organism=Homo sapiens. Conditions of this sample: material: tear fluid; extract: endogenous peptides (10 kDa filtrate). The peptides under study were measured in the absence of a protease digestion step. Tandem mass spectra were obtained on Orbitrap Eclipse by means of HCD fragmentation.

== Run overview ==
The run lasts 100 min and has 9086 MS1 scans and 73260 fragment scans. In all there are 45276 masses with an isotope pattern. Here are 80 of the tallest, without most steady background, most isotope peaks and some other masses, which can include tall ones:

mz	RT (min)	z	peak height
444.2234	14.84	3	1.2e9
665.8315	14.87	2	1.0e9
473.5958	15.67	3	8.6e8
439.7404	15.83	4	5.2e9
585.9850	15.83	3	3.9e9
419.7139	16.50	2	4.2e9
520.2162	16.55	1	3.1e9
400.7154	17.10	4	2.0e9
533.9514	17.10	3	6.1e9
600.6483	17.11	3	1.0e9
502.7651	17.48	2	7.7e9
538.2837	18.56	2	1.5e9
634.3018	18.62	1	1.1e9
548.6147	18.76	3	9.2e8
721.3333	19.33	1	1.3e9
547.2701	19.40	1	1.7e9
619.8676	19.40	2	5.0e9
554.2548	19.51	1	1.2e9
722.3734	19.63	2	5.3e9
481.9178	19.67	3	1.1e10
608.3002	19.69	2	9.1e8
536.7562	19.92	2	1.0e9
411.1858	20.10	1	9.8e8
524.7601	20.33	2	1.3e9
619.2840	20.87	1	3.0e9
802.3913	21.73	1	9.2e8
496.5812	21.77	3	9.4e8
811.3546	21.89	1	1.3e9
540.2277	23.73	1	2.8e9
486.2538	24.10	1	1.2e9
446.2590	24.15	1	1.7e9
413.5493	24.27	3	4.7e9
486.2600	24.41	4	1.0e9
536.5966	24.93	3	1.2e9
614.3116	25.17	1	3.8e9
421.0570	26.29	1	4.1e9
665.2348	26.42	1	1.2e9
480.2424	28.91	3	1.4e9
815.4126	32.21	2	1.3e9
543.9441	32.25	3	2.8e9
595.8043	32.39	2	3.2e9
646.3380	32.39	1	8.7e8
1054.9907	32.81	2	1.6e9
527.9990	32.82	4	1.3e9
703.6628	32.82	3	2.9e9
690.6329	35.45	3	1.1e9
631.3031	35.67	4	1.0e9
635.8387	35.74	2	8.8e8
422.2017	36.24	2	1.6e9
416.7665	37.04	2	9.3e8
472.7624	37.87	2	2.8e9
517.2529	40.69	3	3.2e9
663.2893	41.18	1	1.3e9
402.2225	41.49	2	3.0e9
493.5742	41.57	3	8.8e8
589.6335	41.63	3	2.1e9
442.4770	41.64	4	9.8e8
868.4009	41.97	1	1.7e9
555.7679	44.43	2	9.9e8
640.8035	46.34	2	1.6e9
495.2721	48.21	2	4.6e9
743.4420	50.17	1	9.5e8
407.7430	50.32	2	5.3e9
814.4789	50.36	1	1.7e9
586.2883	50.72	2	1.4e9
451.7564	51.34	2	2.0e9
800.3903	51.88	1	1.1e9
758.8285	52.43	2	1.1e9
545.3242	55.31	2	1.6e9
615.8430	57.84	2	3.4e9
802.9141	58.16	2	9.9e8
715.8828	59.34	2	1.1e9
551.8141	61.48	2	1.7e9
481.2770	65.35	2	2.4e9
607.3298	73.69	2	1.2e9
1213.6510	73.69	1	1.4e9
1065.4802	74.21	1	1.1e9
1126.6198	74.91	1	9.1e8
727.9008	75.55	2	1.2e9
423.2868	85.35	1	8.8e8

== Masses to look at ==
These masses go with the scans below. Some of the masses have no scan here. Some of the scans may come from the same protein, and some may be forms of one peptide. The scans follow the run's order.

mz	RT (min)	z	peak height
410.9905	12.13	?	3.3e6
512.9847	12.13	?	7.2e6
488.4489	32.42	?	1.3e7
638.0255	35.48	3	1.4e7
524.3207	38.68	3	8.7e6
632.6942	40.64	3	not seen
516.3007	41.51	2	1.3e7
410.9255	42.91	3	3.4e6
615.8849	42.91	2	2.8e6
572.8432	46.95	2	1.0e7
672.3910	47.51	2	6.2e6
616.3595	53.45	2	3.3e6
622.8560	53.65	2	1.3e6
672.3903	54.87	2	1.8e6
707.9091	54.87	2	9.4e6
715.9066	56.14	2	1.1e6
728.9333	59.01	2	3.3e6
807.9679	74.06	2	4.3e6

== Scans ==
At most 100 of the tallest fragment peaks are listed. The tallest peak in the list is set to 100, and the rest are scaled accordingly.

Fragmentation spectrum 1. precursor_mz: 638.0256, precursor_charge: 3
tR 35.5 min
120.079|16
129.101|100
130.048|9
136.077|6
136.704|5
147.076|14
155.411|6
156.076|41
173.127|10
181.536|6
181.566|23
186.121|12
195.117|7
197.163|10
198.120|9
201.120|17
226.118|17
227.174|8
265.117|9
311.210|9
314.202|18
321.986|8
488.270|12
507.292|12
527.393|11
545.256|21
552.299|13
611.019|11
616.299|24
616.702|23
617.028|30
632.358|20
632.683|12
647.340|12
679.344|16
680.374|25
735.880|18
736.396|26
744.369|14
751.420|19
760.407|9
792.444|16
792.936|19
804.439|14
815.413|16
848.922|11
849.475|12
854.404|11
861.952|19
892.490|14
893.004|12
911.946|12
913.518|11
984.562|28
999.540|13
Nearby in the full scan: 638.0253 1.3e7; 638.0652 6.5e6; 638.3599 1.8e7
Rank 1: KSILLTEQALAKAGKGM(ox)H, very strong
Assignments: y_1 (156.076) | y_5 (545.256) | y_6 (616.299) | y_7 (744.369) | y_8 (815.413) | y_10 (999.540) | y_13^2 (679.344) | y_14^2 (735.880) | y_15^2 (792.444) | y_17^2 (892.490) | b_8 (913.518) | b_9 (984.562) | y_7-CH4SO (680.374) | y_8-CH4SO (751.420) | y_13-CH4SO^2 (647.340) | b_2-H2O (198.120) | b_3-H2O (311.210) | prec-NH3^3 (632.358)

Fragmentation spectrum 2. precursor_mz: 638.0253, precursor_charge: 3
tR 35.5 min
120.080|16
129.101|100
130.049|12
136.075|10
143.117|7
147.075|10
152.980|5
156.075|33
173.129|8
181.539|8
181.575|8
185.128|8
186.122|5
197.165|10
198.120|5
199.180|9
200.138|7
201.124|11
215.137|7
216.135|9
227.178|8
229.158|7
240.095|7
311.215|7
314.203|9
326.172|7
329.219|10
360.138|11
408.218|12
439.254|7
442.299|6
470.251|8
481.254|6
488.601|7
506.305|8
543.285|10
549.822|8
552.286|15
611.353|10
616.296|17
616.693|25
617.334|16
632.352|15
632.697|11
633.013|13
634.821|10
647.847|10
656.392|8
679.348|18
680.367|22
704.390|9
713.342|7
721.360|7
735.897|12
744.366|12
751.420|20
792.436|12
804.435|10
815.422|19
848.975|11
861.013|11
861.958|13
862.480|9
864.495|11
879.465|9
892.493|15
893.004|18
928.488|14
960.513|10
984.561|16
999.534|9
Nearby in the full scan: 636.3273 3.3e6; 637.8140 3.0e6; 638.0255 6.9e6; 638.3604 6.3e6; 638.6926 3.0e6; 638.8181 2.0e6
The same precursor as scan 1 and at about the same time. The peaks in common include scan 1's y_1, y_6, y_8, y_10, y_13^2, y_14^2, y_15^2 and y_17^2.
Rank 1: KSILLTEQALAKAGKGM(ox)H, very strong
Assignments: y_1 (156.075) | y_3 (360.138) | y_6 (616.296) | y_8 (815.422) | y_8^2 (408.218) | y_9 (928.488) | y_10 (999.534) | y_13^2 (679.348) | y_14^2 (735.897) | y_15^2 (792.436) | y_16^2 (848.975) | y_17^2 (892.493) | b_2 (216.135) | b_3 (329.219) | b_4 (442.299) | b_9 (984.561) | y_5-CH4SO (481.254) | y_6-CH4SO (552.286) | y_8-CH4SO (751.420) | b_2-H2O (198.120) | prec-CH4SO^3 (616.693) | prec-NH3^3 (632.352)

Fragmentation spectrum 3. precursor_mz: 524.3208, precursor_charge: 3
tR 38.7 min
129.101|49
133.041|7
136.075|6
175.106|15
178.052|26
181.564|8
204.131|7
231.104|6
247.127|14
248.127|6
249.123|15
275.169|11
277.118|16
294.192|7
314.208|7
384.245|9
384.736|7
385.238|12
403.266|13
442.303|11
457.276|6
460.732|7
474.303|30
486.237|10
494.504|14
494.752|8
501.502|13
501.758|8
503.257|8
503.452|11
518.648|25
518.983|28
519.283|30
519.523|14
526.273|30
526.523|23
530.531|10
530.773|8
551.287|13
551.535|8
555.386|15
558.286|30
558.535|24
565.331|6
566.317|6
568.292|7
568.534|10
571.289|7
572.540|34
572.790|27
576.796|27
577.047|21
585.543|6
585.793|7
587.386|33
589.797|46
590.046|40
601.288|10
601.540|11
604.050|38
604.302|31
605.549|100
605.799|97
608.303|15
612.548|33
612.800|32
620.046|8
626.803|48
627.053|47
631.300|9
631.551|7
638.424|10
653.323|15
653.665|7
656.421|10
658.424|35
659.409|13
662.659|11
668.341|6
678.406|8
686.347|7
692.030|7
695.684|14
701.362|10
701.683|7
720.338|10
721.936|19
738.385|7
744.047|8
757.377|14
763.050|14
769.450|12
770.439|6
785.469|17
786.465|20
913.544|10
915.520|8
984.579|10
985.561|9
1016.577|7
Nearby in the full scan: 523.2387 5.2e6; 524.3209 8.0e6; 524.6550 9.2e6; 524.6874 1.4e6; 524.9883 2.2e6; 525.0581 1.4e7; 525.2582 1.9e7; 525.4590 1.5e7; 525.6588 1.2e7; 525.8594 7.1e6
Relative to scan 2, this peptide measures about 341.11 Da lighter. Shared peaks include that scan's b_4 and b_9. Moved by the same mass, divided by the ion's charge: that scan's y_8 to 474.303 (y_5 here), y_9 to 587.386 (y_6 here), y_10 to 658.424 (y_7 here), y_14^2 to 565.331 (y_11^2 here), y_16^2 to 678.406 (y_13^2 here).
Rank 1: KSILLTEQALAKAGK, very strong
Assignments: y_2 (204.131) | y_3 (275.169) | y_4 (403.266) | y_5 (474.303) | y_6 (587.386) | y_6^2 (294.192) | y_7 (658.424) | y_9 (915.520) | y_10 (1016.577) | y_11^2 (565.331) | y_13^2 (678.406) | y_14^2 (721.936) | b_4 (442.303) | b_5 (555.386) | b_6 (656.421) | b_7 (785.469) | b_8 (913.544) | b_8^2 (457.276) | b_9 (984.579) | y_1-H2O (129.101) | y_8-NH3 (769.450) | y_8-NH3^2 (385.238) | b_6-H2O (638.424) | b_7-NH3^2 (384.736) | prec-NH3^3 (518.648) | prec-NH3^3 M+1 (518.983)

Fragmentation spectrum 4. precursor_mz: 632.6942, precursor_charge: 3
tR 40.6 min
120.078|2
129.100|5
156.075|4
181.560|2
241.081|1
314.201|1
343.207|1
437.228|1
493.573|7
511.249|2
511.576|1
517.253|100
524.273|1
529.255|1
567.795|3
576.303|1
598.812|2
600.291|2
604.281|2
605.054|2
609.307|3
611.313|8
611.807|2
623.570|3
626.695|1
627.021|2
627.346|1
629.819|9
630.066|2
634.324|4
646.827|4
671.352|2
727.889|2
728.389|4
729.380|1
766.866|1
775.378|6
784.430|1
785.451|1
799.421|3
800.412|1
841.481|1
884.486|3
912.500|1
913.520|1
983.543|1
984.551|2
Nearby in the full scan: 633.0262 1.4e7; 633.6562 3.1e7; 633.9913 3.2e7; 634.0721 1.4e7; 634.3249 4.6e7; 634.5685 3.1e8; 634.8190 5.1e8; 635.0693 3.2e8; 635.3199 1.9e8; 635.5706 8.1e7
Relative to scan 2, the neutral mass is about 15.99 Da lighter. The peaks in common include that scan's y_1. Moved by the same mass, divided by the ion's charge: that scan's y_6 to 600.291, y_8 to 799.421, y_9 to 912.500, y_10 to 983.543, y_13^2 to 671.352.
Rank 1: KSILLTEQALAKAGKGMH, strong
Assignments: y_1 (156.075) | y_5 (529.255) | y_6 (600.291) | y_7 (728.389) | y_8 (799.421) | y_9 (912.500) | y_10 (983.543) | y_13^2 (671.352) | y_14^2 (727.889) | y_15^2 (784.430) | y_17^2 (884.486) | b_8 (913.520) | prec-H2O^3 (626.695) | prec-NH3^3 (627.021)

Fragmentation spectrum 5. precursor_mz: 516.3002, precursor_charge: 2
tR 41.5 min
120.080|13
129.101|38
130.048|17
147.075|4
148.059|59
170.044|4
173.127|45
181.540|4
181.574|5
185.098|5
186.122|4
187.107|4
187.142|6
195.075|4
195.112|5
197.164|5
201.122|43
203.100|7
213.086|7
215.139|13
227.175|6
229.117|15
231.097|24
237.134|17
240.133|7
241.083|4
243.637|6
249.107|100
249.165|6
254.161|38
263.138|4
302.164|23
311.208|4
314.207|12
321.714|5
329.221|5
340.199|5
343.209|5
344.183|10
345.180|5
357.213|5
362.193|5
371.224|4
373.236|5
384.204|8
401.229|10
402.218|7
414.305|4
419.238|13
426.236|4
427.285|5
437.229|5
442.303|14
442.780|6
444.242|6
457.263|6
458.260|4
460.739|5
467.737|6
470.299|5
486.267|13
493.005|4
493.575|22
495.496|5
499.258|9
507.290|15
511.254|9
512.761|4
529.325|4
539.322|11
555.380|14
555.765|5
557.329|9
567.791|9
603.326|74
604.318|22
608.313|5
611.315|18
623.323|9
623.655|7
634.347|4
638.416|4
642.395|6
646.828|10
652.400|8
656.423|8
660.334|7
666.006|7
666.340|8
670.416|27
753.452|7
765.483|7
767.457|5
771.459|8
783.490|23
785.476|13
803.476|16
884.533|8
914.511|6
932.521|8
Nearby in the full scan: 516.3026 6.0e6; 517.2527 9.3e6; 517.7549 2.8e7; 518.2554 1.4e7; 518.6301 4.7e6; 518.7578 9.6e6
Rank 1: VEKSILLTE, very strong
Assignments: y_1 (148.059) | y_2 (249.107) | y_3 (362.193) | y_7 (803.476) | y_8 (932.521) | b_2 (229.117) | b_3 (357.213) | b_4 (444.242) | b_5 (557.329) | b_6 (670.416) | b_7 (783.490) | b_8 (884.533) | b_8^2 (442.780) | y_1-H2O (130.048) | y_2-H2O (231.097) | y_3-H2O (344.183) | y_4-H2O (457.263) | y_7-H2O (785.476) | y_8-H2O (914.511) | y_8-NH3^2 (458.260) | b_4-H2O (426.236) | b_5-H2O (539.322) | b_6-H2O (652.400) | b_7-H2O (765.483) | a_2 (201.122) | a_3 (329.221) | prec-H2O^2 (507.290) | int SIL (314.207)

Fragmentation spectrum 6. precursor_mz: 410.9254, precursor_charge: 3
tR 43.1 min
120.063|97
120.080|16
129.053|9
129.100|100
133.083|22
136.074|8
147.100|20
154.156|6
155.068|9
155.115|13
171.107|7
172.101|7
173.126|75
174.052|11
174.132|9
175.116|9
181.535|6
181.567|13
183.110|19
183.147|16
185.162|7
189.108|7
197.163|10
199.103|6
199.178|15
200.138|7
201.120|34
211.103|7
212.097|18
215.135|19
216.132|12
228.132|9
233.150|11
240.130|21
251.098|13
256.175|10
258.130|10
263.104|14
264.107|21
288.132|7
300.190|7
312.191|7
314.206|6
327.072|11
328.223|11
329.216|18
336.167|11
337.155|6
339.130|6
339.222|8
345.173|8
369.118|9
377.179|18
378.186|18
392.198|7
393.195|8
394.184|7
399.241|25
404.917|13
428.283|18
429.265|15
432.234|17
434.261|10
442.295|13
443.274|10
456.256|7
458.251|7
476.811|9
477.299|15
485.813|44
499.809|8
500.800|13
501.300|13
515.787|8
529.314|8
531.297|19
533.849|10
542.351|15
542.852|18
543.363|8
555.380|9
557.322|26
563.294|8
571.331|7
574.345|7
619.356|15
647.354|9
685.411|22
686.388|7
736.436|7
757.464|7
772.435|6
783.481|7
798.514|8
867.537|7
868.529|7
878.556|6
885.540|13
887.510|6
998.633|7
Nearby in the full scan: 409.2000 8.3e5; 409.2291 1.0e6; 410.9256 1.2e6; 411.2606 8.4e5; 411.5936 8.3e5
Rank 1: KSIVEKSILLT, very strong
Assignments: y_1 (120.063) | y_2 (233.150) | b_2 (216.132) | b_3 (329.216) | b_4 (428.283) | b_5 (557.322) | b_6 (685.411) | b_7 (772.435) | b_8 (885.540) | b_8^2 (443.274) | b_9 (998.633) | b_9^2 (499.809) | y_2-H2O (215.135) | y_3-H2O (328.223) | b_2-NH3 (199.103) | b_3-NH3 (312.191) | b_8-H2O (867.537) | b_8-NH3 (868.529) | b_8-H2O^2 (434.261) | prec-H2O^3 (404.917) | int SIV (300.190) | int SIL (314.206) | int EKS (345.173) | int KSIL (442.295)

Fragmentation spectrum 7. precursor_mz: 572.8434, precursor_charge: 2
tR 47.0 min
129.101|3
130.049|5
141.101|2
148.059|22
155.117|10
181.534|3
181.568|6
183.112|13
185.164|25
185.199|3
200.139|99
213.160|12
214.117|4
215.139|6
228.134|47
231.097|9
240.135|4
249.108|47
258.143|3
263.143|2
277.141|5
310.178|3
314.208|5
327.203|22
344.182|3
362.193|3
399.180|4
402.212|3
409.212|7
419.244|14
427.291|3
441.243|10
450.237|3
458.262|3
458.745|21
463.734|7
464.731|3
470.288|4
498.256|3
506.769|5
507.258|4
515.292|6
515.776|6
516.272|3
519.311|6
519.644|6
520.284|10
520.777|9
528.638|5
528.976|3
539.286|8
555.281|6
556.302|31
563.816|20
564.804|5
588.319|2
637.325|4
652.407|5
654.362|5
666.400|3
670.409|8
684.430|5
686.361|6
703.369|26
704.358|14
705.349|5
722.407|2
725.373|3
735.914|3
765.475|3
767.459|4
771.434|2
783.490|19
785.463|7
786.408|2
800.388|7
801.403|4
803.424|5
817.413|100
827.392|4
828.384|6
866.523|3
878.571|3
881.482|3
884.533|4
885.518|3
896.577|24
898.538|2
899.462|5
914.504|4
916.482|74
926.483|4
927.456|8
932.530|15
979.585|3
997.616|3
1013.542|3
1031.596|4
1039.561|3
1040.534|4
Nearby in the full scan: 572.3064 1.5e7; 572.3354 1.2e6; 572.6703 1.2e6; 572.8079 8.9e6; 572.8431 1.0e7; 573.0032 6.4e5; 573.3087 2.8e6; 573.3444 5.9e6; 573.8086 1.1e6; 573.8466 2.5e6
Compared with scan 5, the neutral mass is about 113.09 Da heavier. Shared peaks include scan 5's y_1, y_2, y_3 and y_8. Shifted by that mass: that scan's b_5 to 670.409 (b_6 here), b_6 to 783.490 (b_7 here), b_7 to 896.577 (b_8 here), b_8 to 997.616 (b_9 here).
Rank 1: IVEKSILLTE, very strong
Assignments: y_1 (148.059) | y_2 (249.108) | y_3 (362.193) | y_8 (932.530) | y_9 (1031.596) | b_2 (213.160) | b_6 (670.409) | b_7 (783.490) | b_8 (896.577) | b_9 (997.616) | y_1-H2O (130.049) | y_2-H2O (231.097) | y_3-H2O (344.182) | y_7-H2O (785.463) | y_8-H2O (914.504) | y_8-NH3^2 (458.262) | b_6-H2O (652.407) | b_6-NH3^2 (327.203) | b_7-H2O (765.475) | b_8-H2O (878.571) | a_2 (185.164) | a_3 (314.208) | int SILL (427.291)
Probably mixed in: NLVNFHRMI, charge 2, m/z 572.31; its peaks: b_2 (228.134) | y_2 (263.143) | y_3 (419.244) | b_4 (441.243) | y_4 (556.302) | y_5 (703.369) | b_6 (725.373) | y_6 (817.413) | y_7 (916.482)

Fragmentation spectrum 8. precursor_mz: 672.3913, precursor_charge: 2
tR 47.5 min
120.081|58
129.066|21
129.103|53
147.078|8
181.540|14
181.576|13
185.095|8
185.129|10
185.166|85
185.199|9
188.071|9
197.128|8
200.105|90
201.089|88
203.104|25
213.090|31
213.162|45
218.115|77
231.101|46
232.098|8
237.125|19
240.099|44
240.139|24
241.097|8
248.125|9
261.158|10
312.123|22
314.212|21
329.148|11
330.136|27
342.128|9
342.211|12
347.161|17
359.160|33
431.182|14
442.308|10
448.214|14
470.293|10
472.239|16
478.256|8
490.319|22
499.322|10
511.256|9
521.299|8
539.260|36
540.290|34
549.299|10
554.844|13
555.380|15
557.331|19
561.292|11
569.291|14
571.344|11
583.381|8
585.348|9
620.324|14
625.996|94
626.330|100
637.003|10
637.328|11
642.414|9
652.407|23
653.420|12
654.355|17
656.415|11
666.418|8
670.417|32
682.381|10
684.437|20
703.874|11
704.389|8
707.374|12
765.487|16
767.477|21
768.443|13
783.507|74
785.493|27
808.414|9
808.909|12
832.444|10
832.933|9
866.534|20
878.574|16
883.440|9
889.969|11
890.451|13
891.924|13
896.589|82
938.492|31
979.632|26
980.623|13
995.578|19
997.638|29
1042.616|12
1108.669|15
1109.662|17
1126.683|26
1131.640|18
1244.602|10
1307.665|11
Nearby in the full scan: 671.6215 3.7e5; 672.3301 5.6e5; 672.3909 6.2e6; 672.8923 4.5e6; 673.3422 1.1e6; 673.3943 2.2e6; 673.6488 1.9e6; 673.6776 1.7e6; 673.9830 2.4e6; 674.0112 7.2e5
Compared with scan 7, this peptide measures about 199.10 Da heavier. Shared peaks include that scan's b_2, b_6, b_7, b_8 and b_9. Shifted by that mass: scan 7's y_1 to 347.161 (y_3 here), y_3 to 561.292 (y_5 here), y_8 to 1131.640 (y_10 here).
Rank 1: IVEKSILLTEQA, very strong
Assignments: y_2 (218.115) | y_3 (347.161) | y_5 (561.292) | y_10 (1131.640) | b_2 (213.162) | b_5 (557.331) | b_6 (670.417) | b_7 (783.507) | b_8 (896.589) | b_9 (997.638) | b_9^2 (499.322) | b_10 (1126.683) | y_2-H2O (200.105) | y_2-NH3 (201.089) | y_3-H2O (329.148) | y_3-NH3 (330.136) | y_4-NH3 (431.182) | b_6-H2O (652.407) | b_7-H2O (765.487) | b_8-H2O (878.574) | b_9-H2O (979.632) | b_9-H2O^2 (490.319) | b_10-H2O (1108.669) | b_10-NH3 (1109.662) | b_10-H2O^2 (554.844) | a_2 (185.166) | a_3 (314.212) | int TEQ (359.160) | int KSIL (442.308)

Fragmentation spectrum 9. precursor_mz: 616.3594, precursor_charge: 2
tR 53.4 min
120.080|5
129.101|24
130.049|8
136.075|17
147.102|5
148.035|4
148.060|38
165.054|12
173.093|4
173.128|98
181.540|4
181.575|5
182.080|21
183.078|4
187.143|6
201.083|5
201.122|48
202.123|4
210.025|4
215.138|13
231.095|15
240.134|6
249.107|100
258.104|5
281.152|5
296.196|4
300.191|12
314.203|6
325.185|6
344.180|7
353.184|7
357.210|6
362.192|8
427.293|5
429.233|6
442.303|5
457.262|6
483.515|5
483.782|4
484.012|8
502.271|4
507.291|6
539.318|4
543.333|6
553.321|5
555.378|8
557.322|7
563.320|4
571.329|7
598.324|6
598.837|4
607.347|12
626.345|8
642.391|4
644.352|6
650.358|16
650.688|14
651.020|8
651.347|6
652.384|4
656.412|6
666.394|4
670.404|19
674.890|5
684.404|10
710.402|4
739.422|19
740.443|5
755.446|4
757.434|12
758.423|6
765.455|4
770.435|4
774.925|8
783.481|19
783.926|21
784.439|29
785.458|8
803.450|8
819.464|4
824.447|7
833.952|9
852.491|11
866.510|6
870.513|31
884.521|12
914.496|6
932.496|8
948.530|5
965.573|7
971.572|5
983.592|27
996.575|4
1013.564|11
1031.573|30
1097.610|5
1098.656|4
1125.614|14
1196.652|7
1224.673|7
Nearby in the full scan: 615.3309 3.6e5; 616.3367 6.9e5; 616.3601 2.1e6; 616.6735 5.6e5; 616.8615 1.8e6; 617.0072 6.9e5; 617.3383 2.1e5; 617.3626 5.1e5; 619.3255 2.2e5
Relative to scan 7, this peptide measures about 87.03 Da heavier. Recurring here: that scan's y_1, y_2, y_3 and y_9. Shifted by that mass: scan 7's b_2 to 300.191 (b_3 here), b_6 to 757.434 (b_7 here), b_7 to 870.513 (b_8 here), b_8 to 983.592 (b_9 here).
Rank 1: SIVEKSILLTE, very strong
Assignments: y_1 (148.060) | y_2 (249.107) | y_3 (362.192) | y_9 (1031.573) | b_2 (201.122) | b_3 (300.191) | b_4 (429.233) | b_5 (557.322) | b_6 (644.352) | b_7 (757.434) | b_8 (870.513) | b_9 (983.592) | y_1-H2O (130.049) | y_2-H2O (231.095) | y_3-H2O (344.180) | y_4-H2O (457.262) | y_7-H2O (785.458) | y_8-H2O (914.496) | y_9-H2O (1013.564) | y_9-H2O^2 (507.291) | b_5-H2O (539.318) | b_6-H2O (626.345) | b_7-H2O (739.422) | a_2 (173.128) | prec-H2O^2 (607.347) | int LT-CO (187.143) | int LT (215.138) | int SIL-H2O (296.196) | int SIL (314.203) | int VEK (357.210) | int KSIL (442.303)

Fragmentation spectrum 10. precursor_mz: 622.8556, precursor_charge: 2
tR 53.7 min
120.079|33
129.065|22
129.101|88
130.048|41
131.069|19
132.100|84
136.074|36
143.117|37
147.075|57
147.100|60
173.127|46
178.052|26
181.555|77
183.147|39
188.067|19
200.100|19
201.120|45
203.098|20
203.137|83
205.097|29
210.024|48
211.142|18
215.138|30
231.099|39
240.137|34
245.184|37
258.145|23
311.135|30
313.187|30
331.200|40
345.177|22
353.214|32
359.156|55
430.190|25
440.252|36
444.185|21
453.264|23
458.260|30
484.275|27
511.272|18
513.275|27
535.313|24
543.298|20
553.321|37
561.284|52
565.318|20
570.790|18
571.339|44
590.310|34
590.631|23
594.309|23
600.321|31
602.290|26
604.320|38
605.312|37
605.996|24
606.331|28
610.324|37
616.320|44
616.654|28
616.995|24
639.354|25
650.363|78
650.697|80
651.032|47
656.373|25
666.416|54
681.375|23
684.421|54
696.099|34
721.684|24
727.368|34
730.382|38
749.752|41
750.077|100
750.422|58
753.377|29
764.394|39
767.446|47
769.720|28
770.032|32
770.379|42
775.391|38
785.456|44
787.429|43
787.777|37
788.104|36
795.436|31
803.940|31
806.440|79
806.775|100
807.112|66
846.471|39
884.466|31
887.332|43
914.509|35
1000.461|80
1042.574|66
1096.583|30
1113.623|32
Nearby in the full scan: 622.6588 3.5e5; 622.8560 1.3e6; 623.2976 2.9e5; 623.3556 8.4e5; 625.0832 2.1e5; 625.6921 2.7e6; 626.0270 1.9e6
Rank 1: EKSILLTEQAL, very strong
Assignments: y_1 (132.100) | y_2 (203.137) | y_3 (331.200) | y_5 (561.284) | b_2 (258.145) | b_3 (345.177) | b_4 (458.260) | b_5 (571.339) | b_6 (684.421) | b_8 (914.509) | b_9 (1042.574) | b_10 (1113.623) | y_3-H2O (313.187) | y_6-H2O (656.373) | b_2-H2O (240.137) | b_4-H2O (440.252) | b_5-H2O (553.321) | b_6-H2O (666.416) | b_9-NH3^2 (513.275) | b_10-NH3 (1096.583)

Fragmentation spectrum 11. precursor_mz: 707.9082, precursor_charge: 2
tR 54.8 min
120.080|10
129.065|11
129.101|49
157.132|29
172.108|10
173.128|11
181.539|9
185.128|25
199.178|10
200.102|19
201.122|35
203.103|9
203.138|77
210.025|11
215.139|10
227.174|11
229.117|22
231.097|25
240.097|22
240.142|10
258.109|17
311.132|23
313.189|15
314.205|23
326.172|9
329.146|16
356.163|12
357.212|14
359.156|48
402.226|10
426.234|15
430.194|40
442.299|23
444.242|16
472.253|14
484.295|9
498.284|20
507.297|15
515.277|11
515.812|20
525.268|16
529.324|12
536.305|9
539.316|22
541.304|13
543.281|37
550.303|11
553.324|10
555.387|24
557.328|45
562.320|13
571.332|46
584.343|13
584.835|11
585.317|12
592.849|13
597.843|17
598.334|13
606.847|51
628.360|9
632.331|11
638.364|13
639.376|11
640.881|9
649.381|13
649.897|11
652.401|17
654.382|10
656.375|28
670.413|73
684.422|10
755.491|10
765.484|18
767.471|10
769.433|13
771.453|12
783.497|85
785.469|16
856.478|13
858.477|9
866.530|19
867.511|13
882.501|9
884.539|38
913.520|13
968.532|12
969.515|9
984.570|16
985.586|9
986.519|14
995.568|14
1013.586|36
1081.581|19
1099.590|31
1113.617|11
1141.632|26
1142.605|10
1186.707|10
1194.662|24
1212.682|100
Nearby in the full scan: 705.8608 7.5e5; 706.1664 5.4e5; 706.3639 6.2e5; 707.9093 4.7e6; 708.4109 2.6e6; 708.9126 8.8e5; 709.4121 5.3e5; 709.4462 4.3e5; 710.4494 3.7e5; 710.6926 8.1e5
Against scan 5, this peptide measures about 383.22 Da heavier. The peaks in common include that scan's b_2, b_3, b_4, b_5, b_6, b_7 and b_8. Shifted by that mass: scan 5's y_2 to 632.331 (y_6 here), y_7 to 1186.707 (y_11 here).
Rank 1: VEKSILLTEQALA, very strong
Assignments: y_2 (203.138) | y_6 (632.331) | y_8 (858.477) | y_11 (1186.707) | b_2 (229.117) | b_3 (357.212) | b_4 (444.242) | b_5 (557.328) | b_6 (670.413) | b_7 (783.497) | b_8 (884.539) | b_9 (1013.586) | b_9^2 (507.297) | b_10 (1141.632) | b_10^2 (571.332) | b_11 (1212.682) | b_11^2 (606.847) | y_2-H2O (185.128) | y_12-H2O^2 (649.381) | b_4-H2O (426.234) | b_5-H2O (539.316) | b_6-H2O (652.401) | b_7-H2O (765.484) | b_8-H2O (866.530) | b_8-NH3 (867.511) | b_9-H2O (995.568) | b_9-H2O^2 (498.284) | b_10-H2O^2 (562.320) | b_11-H2O (1194.662) | b_11-H2O^2 (597.843) | b_11-NH3^2 (598.334) | b_12-H2O^2 (654.382) | a_2 (201.122) | a_9 (985.586) | int QA-CO (172.108) | int IL-CO (199.178) | int QA (200.102) | int TE-CO (203.103) | int LT (215.139) | int IL (227.174) | int TE (231.097) | int EQ-H2O (240.097) | int EQ (258.109) | int EQA-H2O (311.132) | int SIL (314.205) | int EQA (329.146) | int TEQ (359.156) | int TEQA (430.194) | int KSIL (442.299)

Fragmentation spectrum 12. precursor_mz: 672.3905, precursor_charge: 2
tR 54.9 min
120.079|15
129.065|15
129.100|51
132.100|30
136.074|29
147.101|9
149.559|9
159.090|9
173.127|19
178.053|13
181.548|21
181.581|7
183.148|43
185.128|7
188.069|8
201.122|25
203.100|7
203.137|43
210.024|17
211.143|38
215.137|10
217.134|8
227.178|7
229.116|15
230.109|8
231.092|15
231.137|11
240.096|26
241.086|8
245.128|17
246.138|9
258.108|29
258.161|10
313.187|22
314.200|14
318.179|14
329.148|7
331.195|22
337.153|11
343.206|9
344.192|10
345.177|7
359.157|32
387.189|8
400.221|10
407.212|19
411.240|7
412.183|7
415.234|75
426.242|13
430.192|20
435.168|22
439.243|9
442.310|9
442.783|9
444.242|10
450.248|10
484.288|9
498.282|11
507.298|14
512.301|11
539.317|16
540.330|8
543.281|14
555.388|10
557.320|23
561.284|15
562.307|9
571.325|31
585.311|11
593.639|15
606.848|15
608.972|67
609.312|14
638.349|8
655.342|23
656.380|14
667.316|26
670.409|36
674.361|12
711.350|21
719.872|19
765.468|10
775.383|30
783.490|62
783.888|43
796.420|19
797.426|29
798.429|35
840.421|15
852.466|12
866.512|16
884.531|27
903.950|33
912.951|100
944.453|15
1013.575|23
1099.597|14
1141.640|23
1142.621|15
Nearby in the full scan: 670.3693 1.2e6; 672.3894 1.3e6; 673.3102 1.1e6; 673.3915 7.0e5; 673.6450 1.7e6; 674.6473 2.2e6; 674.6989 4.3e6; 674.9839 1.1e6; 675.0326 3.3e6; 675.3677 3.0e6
Against scan 11, the neutral mass is about 71.04 Da lighter. Recurring here: that scan's b_6, b_7, b_8, b_9, b_9^2, b_10, b_10^2 and b_11^2. Shifted by that mass: that scan's y_2 to 132.100 (y_1 here), y_6 to 561.284 (y_5 here).
Rank 1: VEKSILLTEQAL, very strong
Assignments: y_1 (132.100) | y_2 (203.137) | y_3 (331.195) | y_5 (561.284) | y_6 (674.361) | b_2 (229.116) | b_4 (444.242) | b_5 (557.320) | b_6 (670.409) | b_7 (783.490) | b_8 (884.531) | b_8^2 (442.783) | b_9 (1013.575) | b_9^2 (507.298) | b_10 (1141.640) | b_10^2 (571.325) | b_11^2 (606.848) | y_2-H2O (185.128) | y_3-H2O (313.187) | y_5-H2O (543.281) | b_4-H2O (426.242) | b_5-H2O (539.317) | b_7-H2O (765.468) | b_8-H2O (866.512) | b_9-H2O^2 (498.282) | b_10-H2O^2 (562.307) | a_2 (201.122) | int TEQA (430.192)

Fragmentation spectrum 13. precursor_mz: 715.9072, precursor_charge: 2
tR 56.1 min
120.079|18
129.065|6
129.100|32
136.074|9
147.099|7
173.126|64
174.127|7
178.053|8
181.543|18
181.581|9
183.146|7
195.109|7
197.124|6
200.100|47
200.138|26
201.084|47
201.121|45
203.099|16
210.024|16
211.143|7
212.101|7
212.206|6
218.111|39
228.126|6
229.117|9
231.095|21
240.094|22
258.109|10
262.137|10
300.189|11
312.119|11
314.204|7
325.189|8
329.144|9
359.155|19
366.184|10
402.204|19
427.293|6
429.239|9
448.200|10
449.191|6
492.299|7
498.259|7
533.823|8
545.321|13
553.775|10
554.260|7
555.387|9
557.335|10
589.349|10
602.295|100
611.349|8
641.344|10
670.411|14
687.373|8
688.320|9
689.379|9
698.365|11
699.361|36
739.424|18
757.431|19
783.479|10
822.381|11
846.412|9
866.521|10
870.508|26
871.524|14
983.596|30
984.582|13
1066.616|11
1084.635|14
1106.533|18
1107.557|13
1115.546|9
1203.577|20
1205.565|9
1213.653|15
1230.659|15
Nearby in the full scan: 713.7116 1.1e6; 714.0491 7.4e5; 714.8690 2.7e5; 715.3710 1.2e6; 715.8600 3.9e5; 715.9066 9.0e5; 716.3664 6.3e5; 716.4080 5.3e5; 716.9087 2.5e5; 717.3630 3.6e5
Compared with scan 8, this peptide measures about 87.03 Da heavier. Recurring here: that scan's y_2. Moved by the same mass: scan 8's b_2 to 300.189 (b_3 here), b_6 to 757.431 (b_7 here).
Rank 1: SIVEKSILLTEQA, very strong
Assignments: y_2 (218.111) | y_4 (448.200) | y_11 (1230.659) | b_2 (201.121) | b_3 (300.189) | b_4 (429.239) | b_5 (557.335) | b_7 (757.431) | b_8 (870.508) | b_9 (983.596) | b_9^2 (492.299) | b_10 (1084.635) | y_2-H2O (200.100) | y_2-NH3 (201.084) | y_3-H2O (329.144) | y_9-H2O (984.582) | y_11-NH3 (1213.653) | b_7-H2O (739.424) | b_10-H2O^2 (533.823) | a_2 (173.126) | int SIL (314.204) | int TEQ (359.155) | a_2 M+1 (174.127)

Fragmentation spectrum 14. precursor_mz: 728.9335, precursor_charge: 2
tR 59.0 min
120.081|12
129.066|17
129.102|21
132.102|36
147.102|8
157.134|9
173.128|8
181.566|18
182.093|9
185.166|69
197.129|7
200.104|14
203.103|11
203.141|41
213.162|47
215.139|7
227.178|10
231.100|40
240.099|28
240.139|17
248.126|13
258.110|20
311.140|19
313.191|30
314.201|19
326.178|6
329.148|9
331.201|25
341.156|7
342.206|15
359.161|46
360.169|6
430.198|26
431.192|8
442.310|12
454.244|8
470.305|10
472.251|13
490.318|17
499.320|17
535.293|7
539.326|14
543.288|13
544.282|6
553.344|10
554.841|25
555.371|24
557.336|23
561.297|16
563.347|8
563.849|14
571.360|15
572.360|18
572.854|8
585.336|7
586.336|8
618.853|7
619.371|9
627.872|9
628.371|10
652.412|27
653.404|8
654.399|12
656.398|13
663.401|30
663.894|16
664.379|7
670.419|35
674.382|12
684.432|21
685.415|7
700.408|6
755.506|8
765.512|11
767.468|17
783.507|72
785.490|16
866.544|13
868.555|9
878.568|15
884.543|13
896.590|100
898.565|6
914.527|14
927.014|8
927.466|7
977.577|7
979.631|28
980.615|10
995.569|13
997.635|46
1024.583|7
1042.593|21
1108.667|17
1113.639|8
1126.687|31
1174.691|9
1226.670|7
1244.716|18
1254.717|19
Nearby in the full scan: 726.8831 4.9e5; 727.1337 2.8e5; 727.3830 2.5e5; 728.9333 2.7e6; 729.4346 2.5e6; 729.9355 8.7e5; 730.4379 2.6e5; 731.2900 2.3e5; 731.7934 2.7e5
Relative to scan 8, this peptide measures about 113.08 Da heavier. Recurring here: that scan's b_2, b_5, b_6, b_7, b_8, b_9, b_9^2 and b_10. Moved by the same mass: that scan's y_2 to 331.201 (y_3 here), y_5 to 674.382 (y_6 here), y_10 to 1244.716 (y_11 here).
Rank 1: IVEKSILLTEQAL, very strong
Assignments: y_1 (132.102) | y_2 (203.141) | y_3 (331.201) | y_5 (561.297) | y_6 (674.382) | y_11 (1244.716) | b_2 (213.162) | b_3 (342.206) | b_4 (470.305) | b_5 (557.336) | b_6 (670.419) | b_7 (783.507) | b_8 (896.590) | b_9 (997.635) | b_9^2 (499.320) | b_10 (1126.687) | b_10^2 (563.849) | b_11 (1254.717) | b_11^2 (627.872) | b_12^2 (663.401) | y_3-H2O (313.191) | y_5-H2O (543.288) | y_12-NH3^2 (663.894) | b_5-H2O (539.326) | b_6-H2O (652.412) | b_6-NH3 (653.404) | b_8-H2O (878.568) | b_9-H2O (979.631) | b_9-NH3 (980.615) | b_9-H2O^2 (490.318) | b_10-H2O (1108.667) | b_10-H2O^2 (554.841) | b_11-H2O^2 (618.853) | b_11-NH3^2 (619.371) | b_12-H2O^2 (654.399) | a_2 (185.166) | a_4 (442.310) | a_7 (755.506) | int LT-H2O (197.129) | int QA (200.104) | int TE-CO (203.103) | int LT (215.139) | int IL (227.178) | int TE (231.100) | int EQ-H2O (240.099) | int EQ (258.110) | int EQA-H2O (311.140) | int EQA (329.148) | int TEQ (359.161) | int TEQA (430.198) | b_11^2 M+1 (628.371)

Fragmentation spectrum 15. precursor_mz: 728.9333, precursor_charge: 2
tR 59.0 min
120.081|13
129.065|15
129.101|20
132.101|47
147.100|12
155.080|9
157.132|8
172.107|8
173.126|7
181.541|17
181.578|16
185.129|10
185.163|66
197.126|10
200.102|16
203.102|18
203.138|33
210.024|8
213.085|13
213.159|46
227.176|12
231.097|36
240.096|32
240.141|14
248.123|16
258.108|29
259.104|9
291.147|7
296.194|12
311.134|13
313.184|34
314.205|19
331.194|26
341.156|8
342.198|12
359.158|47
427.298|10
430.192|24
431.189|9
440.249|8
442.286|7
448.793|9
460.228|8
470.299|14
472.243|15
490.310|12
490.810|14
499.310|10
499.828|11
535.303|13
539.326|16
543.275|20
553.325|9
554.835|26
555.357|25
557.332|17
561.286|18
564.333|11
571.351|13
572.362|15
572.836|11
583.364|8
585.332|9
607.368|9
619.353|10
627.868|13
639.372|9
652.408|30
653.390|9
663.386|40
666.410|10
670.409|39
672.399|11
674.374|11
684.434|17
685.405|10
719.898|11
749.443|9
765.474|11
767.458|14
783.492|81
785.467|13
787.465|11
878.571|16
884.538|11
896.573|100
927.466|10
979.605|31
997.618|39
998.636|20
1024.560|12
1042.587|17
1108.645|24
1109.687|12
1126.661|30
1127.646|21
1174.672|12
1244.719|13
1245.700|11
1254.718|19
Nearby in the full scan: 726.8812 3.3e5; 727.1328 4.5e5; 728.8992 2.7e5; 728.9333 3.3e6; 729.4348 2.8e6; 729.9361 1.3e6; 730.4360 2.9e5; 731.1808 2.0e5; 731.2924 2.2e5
The same precursor as scan 14 and at about the same time. Recurring here: scan 14's b_11^2, b_12^2, y_1, y_2, y_3, y_5, y_6 and y_11.
Rank 1: IVEKSILLTEQAL, very strong
Assignments: y_1 (132.101) | y_2 (203.138) | y_3 (331.194) | y_5 (561.286) | y_6 (674.374) | y_7 (787.465) | y_11 (1244.719) | y_12^2 (672.399) | b_2 (213.159) | b_3 (342.198) | b_4 (470.299) | b_5 (557.332) | b_6 (670.409) | b_7 (783.492) | b_8 (896.573) | b_8^2 (448.793) | b_9 (997.618) | b_9^2 (499.310) | b_10 (1126.661) | b_11 (1254.718) | b_11^2 (627.868) | b_12^2 (663.386) | y_2-H2O (185.129) | y_3-H2O (313.184) | y_5-H2O (543.275) | b_5-H2O (539.326) | b_6-H2O (652.408) | b_6-NH3 (653.390) | b_7-H2O (765.474) | b_8-H2O (878.571) | b_9-H2O (979.605) | b_9-H2O^2 (490.310) | b_9-NH3^2 (490.810) | b_10-H2O (1108.645) | b_10-H2O^2 (554.835) | b_11-NH3^2 (619.353) | a_2 (185.163) | a_3 (314.205) | int QA-CO (172.107) | int QA (200.102) | int TE-CO (203.102) | int TE-H2O (213.085) | int IL (227.176) | int TE (231.097) | int EQ-H2O (240.096) | int EQ (258.108) | int TEQ (359.158) | int TEQA (430.192)

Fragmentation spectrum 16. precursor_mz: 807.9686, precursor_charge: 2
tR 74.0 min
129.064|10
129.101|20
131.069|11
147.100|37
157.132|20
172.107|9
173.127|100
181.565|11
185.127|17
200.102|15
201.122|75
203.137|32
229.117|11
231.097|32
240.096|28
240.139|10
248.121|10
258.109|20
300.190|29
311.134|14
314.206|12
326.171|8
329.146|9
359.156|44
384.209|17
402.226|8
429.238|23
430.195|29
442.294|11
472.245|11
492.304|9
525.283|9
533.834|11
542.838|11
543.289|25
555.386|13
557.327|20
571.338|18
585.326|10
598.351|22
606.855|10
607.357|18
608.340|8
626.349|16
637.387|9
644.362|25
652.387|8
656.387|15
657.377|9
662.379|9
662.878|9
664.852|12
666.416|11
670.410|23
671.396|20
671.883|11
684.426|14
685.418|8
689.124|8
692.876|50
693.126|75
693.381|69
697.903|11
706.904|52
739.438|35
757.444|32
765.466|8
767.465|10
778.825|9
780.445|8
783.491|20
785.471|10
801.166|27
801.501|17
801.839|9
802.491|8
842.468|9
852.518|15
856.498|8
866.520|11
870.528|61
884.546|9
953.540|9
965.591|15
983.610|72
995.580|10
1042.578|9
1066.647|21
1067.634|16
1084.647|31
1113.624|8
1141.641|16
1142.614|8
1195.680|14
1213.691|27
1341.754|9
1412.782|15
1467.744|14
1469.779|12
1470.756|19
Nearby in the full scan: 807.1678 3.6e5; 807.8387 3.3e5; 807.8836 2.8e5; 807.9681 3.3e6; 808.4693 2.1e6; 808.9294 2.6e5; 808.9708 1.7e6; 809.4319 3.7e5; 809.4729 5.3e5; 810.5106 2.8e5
Relative to scan 13, this peptide measures about 184.12 Da heavier. Recurring here: scan 13's b_2, b_3, b_4, b_5, b_7, b_9, b_9^2 and b_10.
Rank 1: SIVEKSILLTEQALA, very strong
Assignments: y_2 (203.137) | b_2 (201.122) | b_3 (300.190) | b_4 (429.238) | b_5 (557.327) | b_6 (644.362) | b_7 (757.444) | b_8 (870.528) | b_9 (983.610) | b_9^2 (492.304) | b_10 (1084.647) | b_10^2 (542.838) | b_11 (1213.691) | b_11^2 (607.357) | b_12 (1341.754) | b_12^2 (671.396) | b_13 (1412.782) | b_13^2 (706.904) | y_2-H2O (185.127) | b_6-H2O (626.349) | b_7-H2O (739.438) | b_8-H2O (852.518) | b_9-H2O (965.591) | b_10-H2O (1066.647) | b_10-NH3 (1067.634) | b_10-H2O^2 (533.834) | b_11-H2O (1195.680) | b_11-H2O^2 (598.351) | b_12-H2O^2 (662.379) | b_12-NH3^2 (662.878) | b_13-H2O^2 (697.903) | a_2 (173.127) | int QA-CO (172.107) | int QA (200.102) | int VE (229.117) | int TE (231.097) | int EQ-H2O (240.096) | int EQ (258.109) | int EQA-H2O (311.134) | int SIL (314.206) | int EQA (329.146) | int TEQ (359.156)

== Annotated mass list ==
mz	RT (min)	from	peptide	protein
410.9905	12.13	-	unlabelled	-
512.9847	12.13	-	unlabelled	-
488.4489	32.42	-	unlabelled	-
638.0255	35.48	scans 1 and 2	KSILLTEQALAKAGKGM(ox)H	LACRT
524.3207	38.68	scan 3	KSILLTEQALAKAGK	LACRT
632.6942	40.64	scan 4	KSILLTEQALAKAGKGMH	LACRT
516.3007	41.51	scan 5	VEKSILLTE	LACRT
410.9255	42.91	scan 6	KSIVEKSILLT	LACRT
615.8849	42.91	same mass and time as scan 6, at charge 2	KSIVEKSILLT	LACRT
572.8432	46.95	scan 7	IVEKSILLTE	LACRT
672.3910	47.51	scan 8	IVEKSILLTEQA	LACRT
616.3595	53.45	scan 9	SIVEKSILLTE	LACRT
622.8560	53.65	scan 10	EKSILLTEQAL	LACRT
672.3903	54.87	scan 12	VEKSILLTEQAL	LACRT
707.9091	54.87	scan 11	VEKSILLTEQALA	LACRT
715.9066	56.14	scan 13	SIVEKSILLTEQA	LACRT
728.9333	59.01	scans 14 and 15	IVEKSILLTEQAL	LACRT
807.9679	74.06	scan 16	SIVEKSILLTEQALA	LACRT

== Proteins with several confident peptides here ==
- Scans 1, 2, 3, 4, 5, 6, 7, 8, 9, 10, 11, 12, 13, 14, 15 and 16: 13 peptides of Extracellular glycoprotein lacritin (LACRT, Q9GZZ8). These scans cover residues 85-107 of its 138 residues.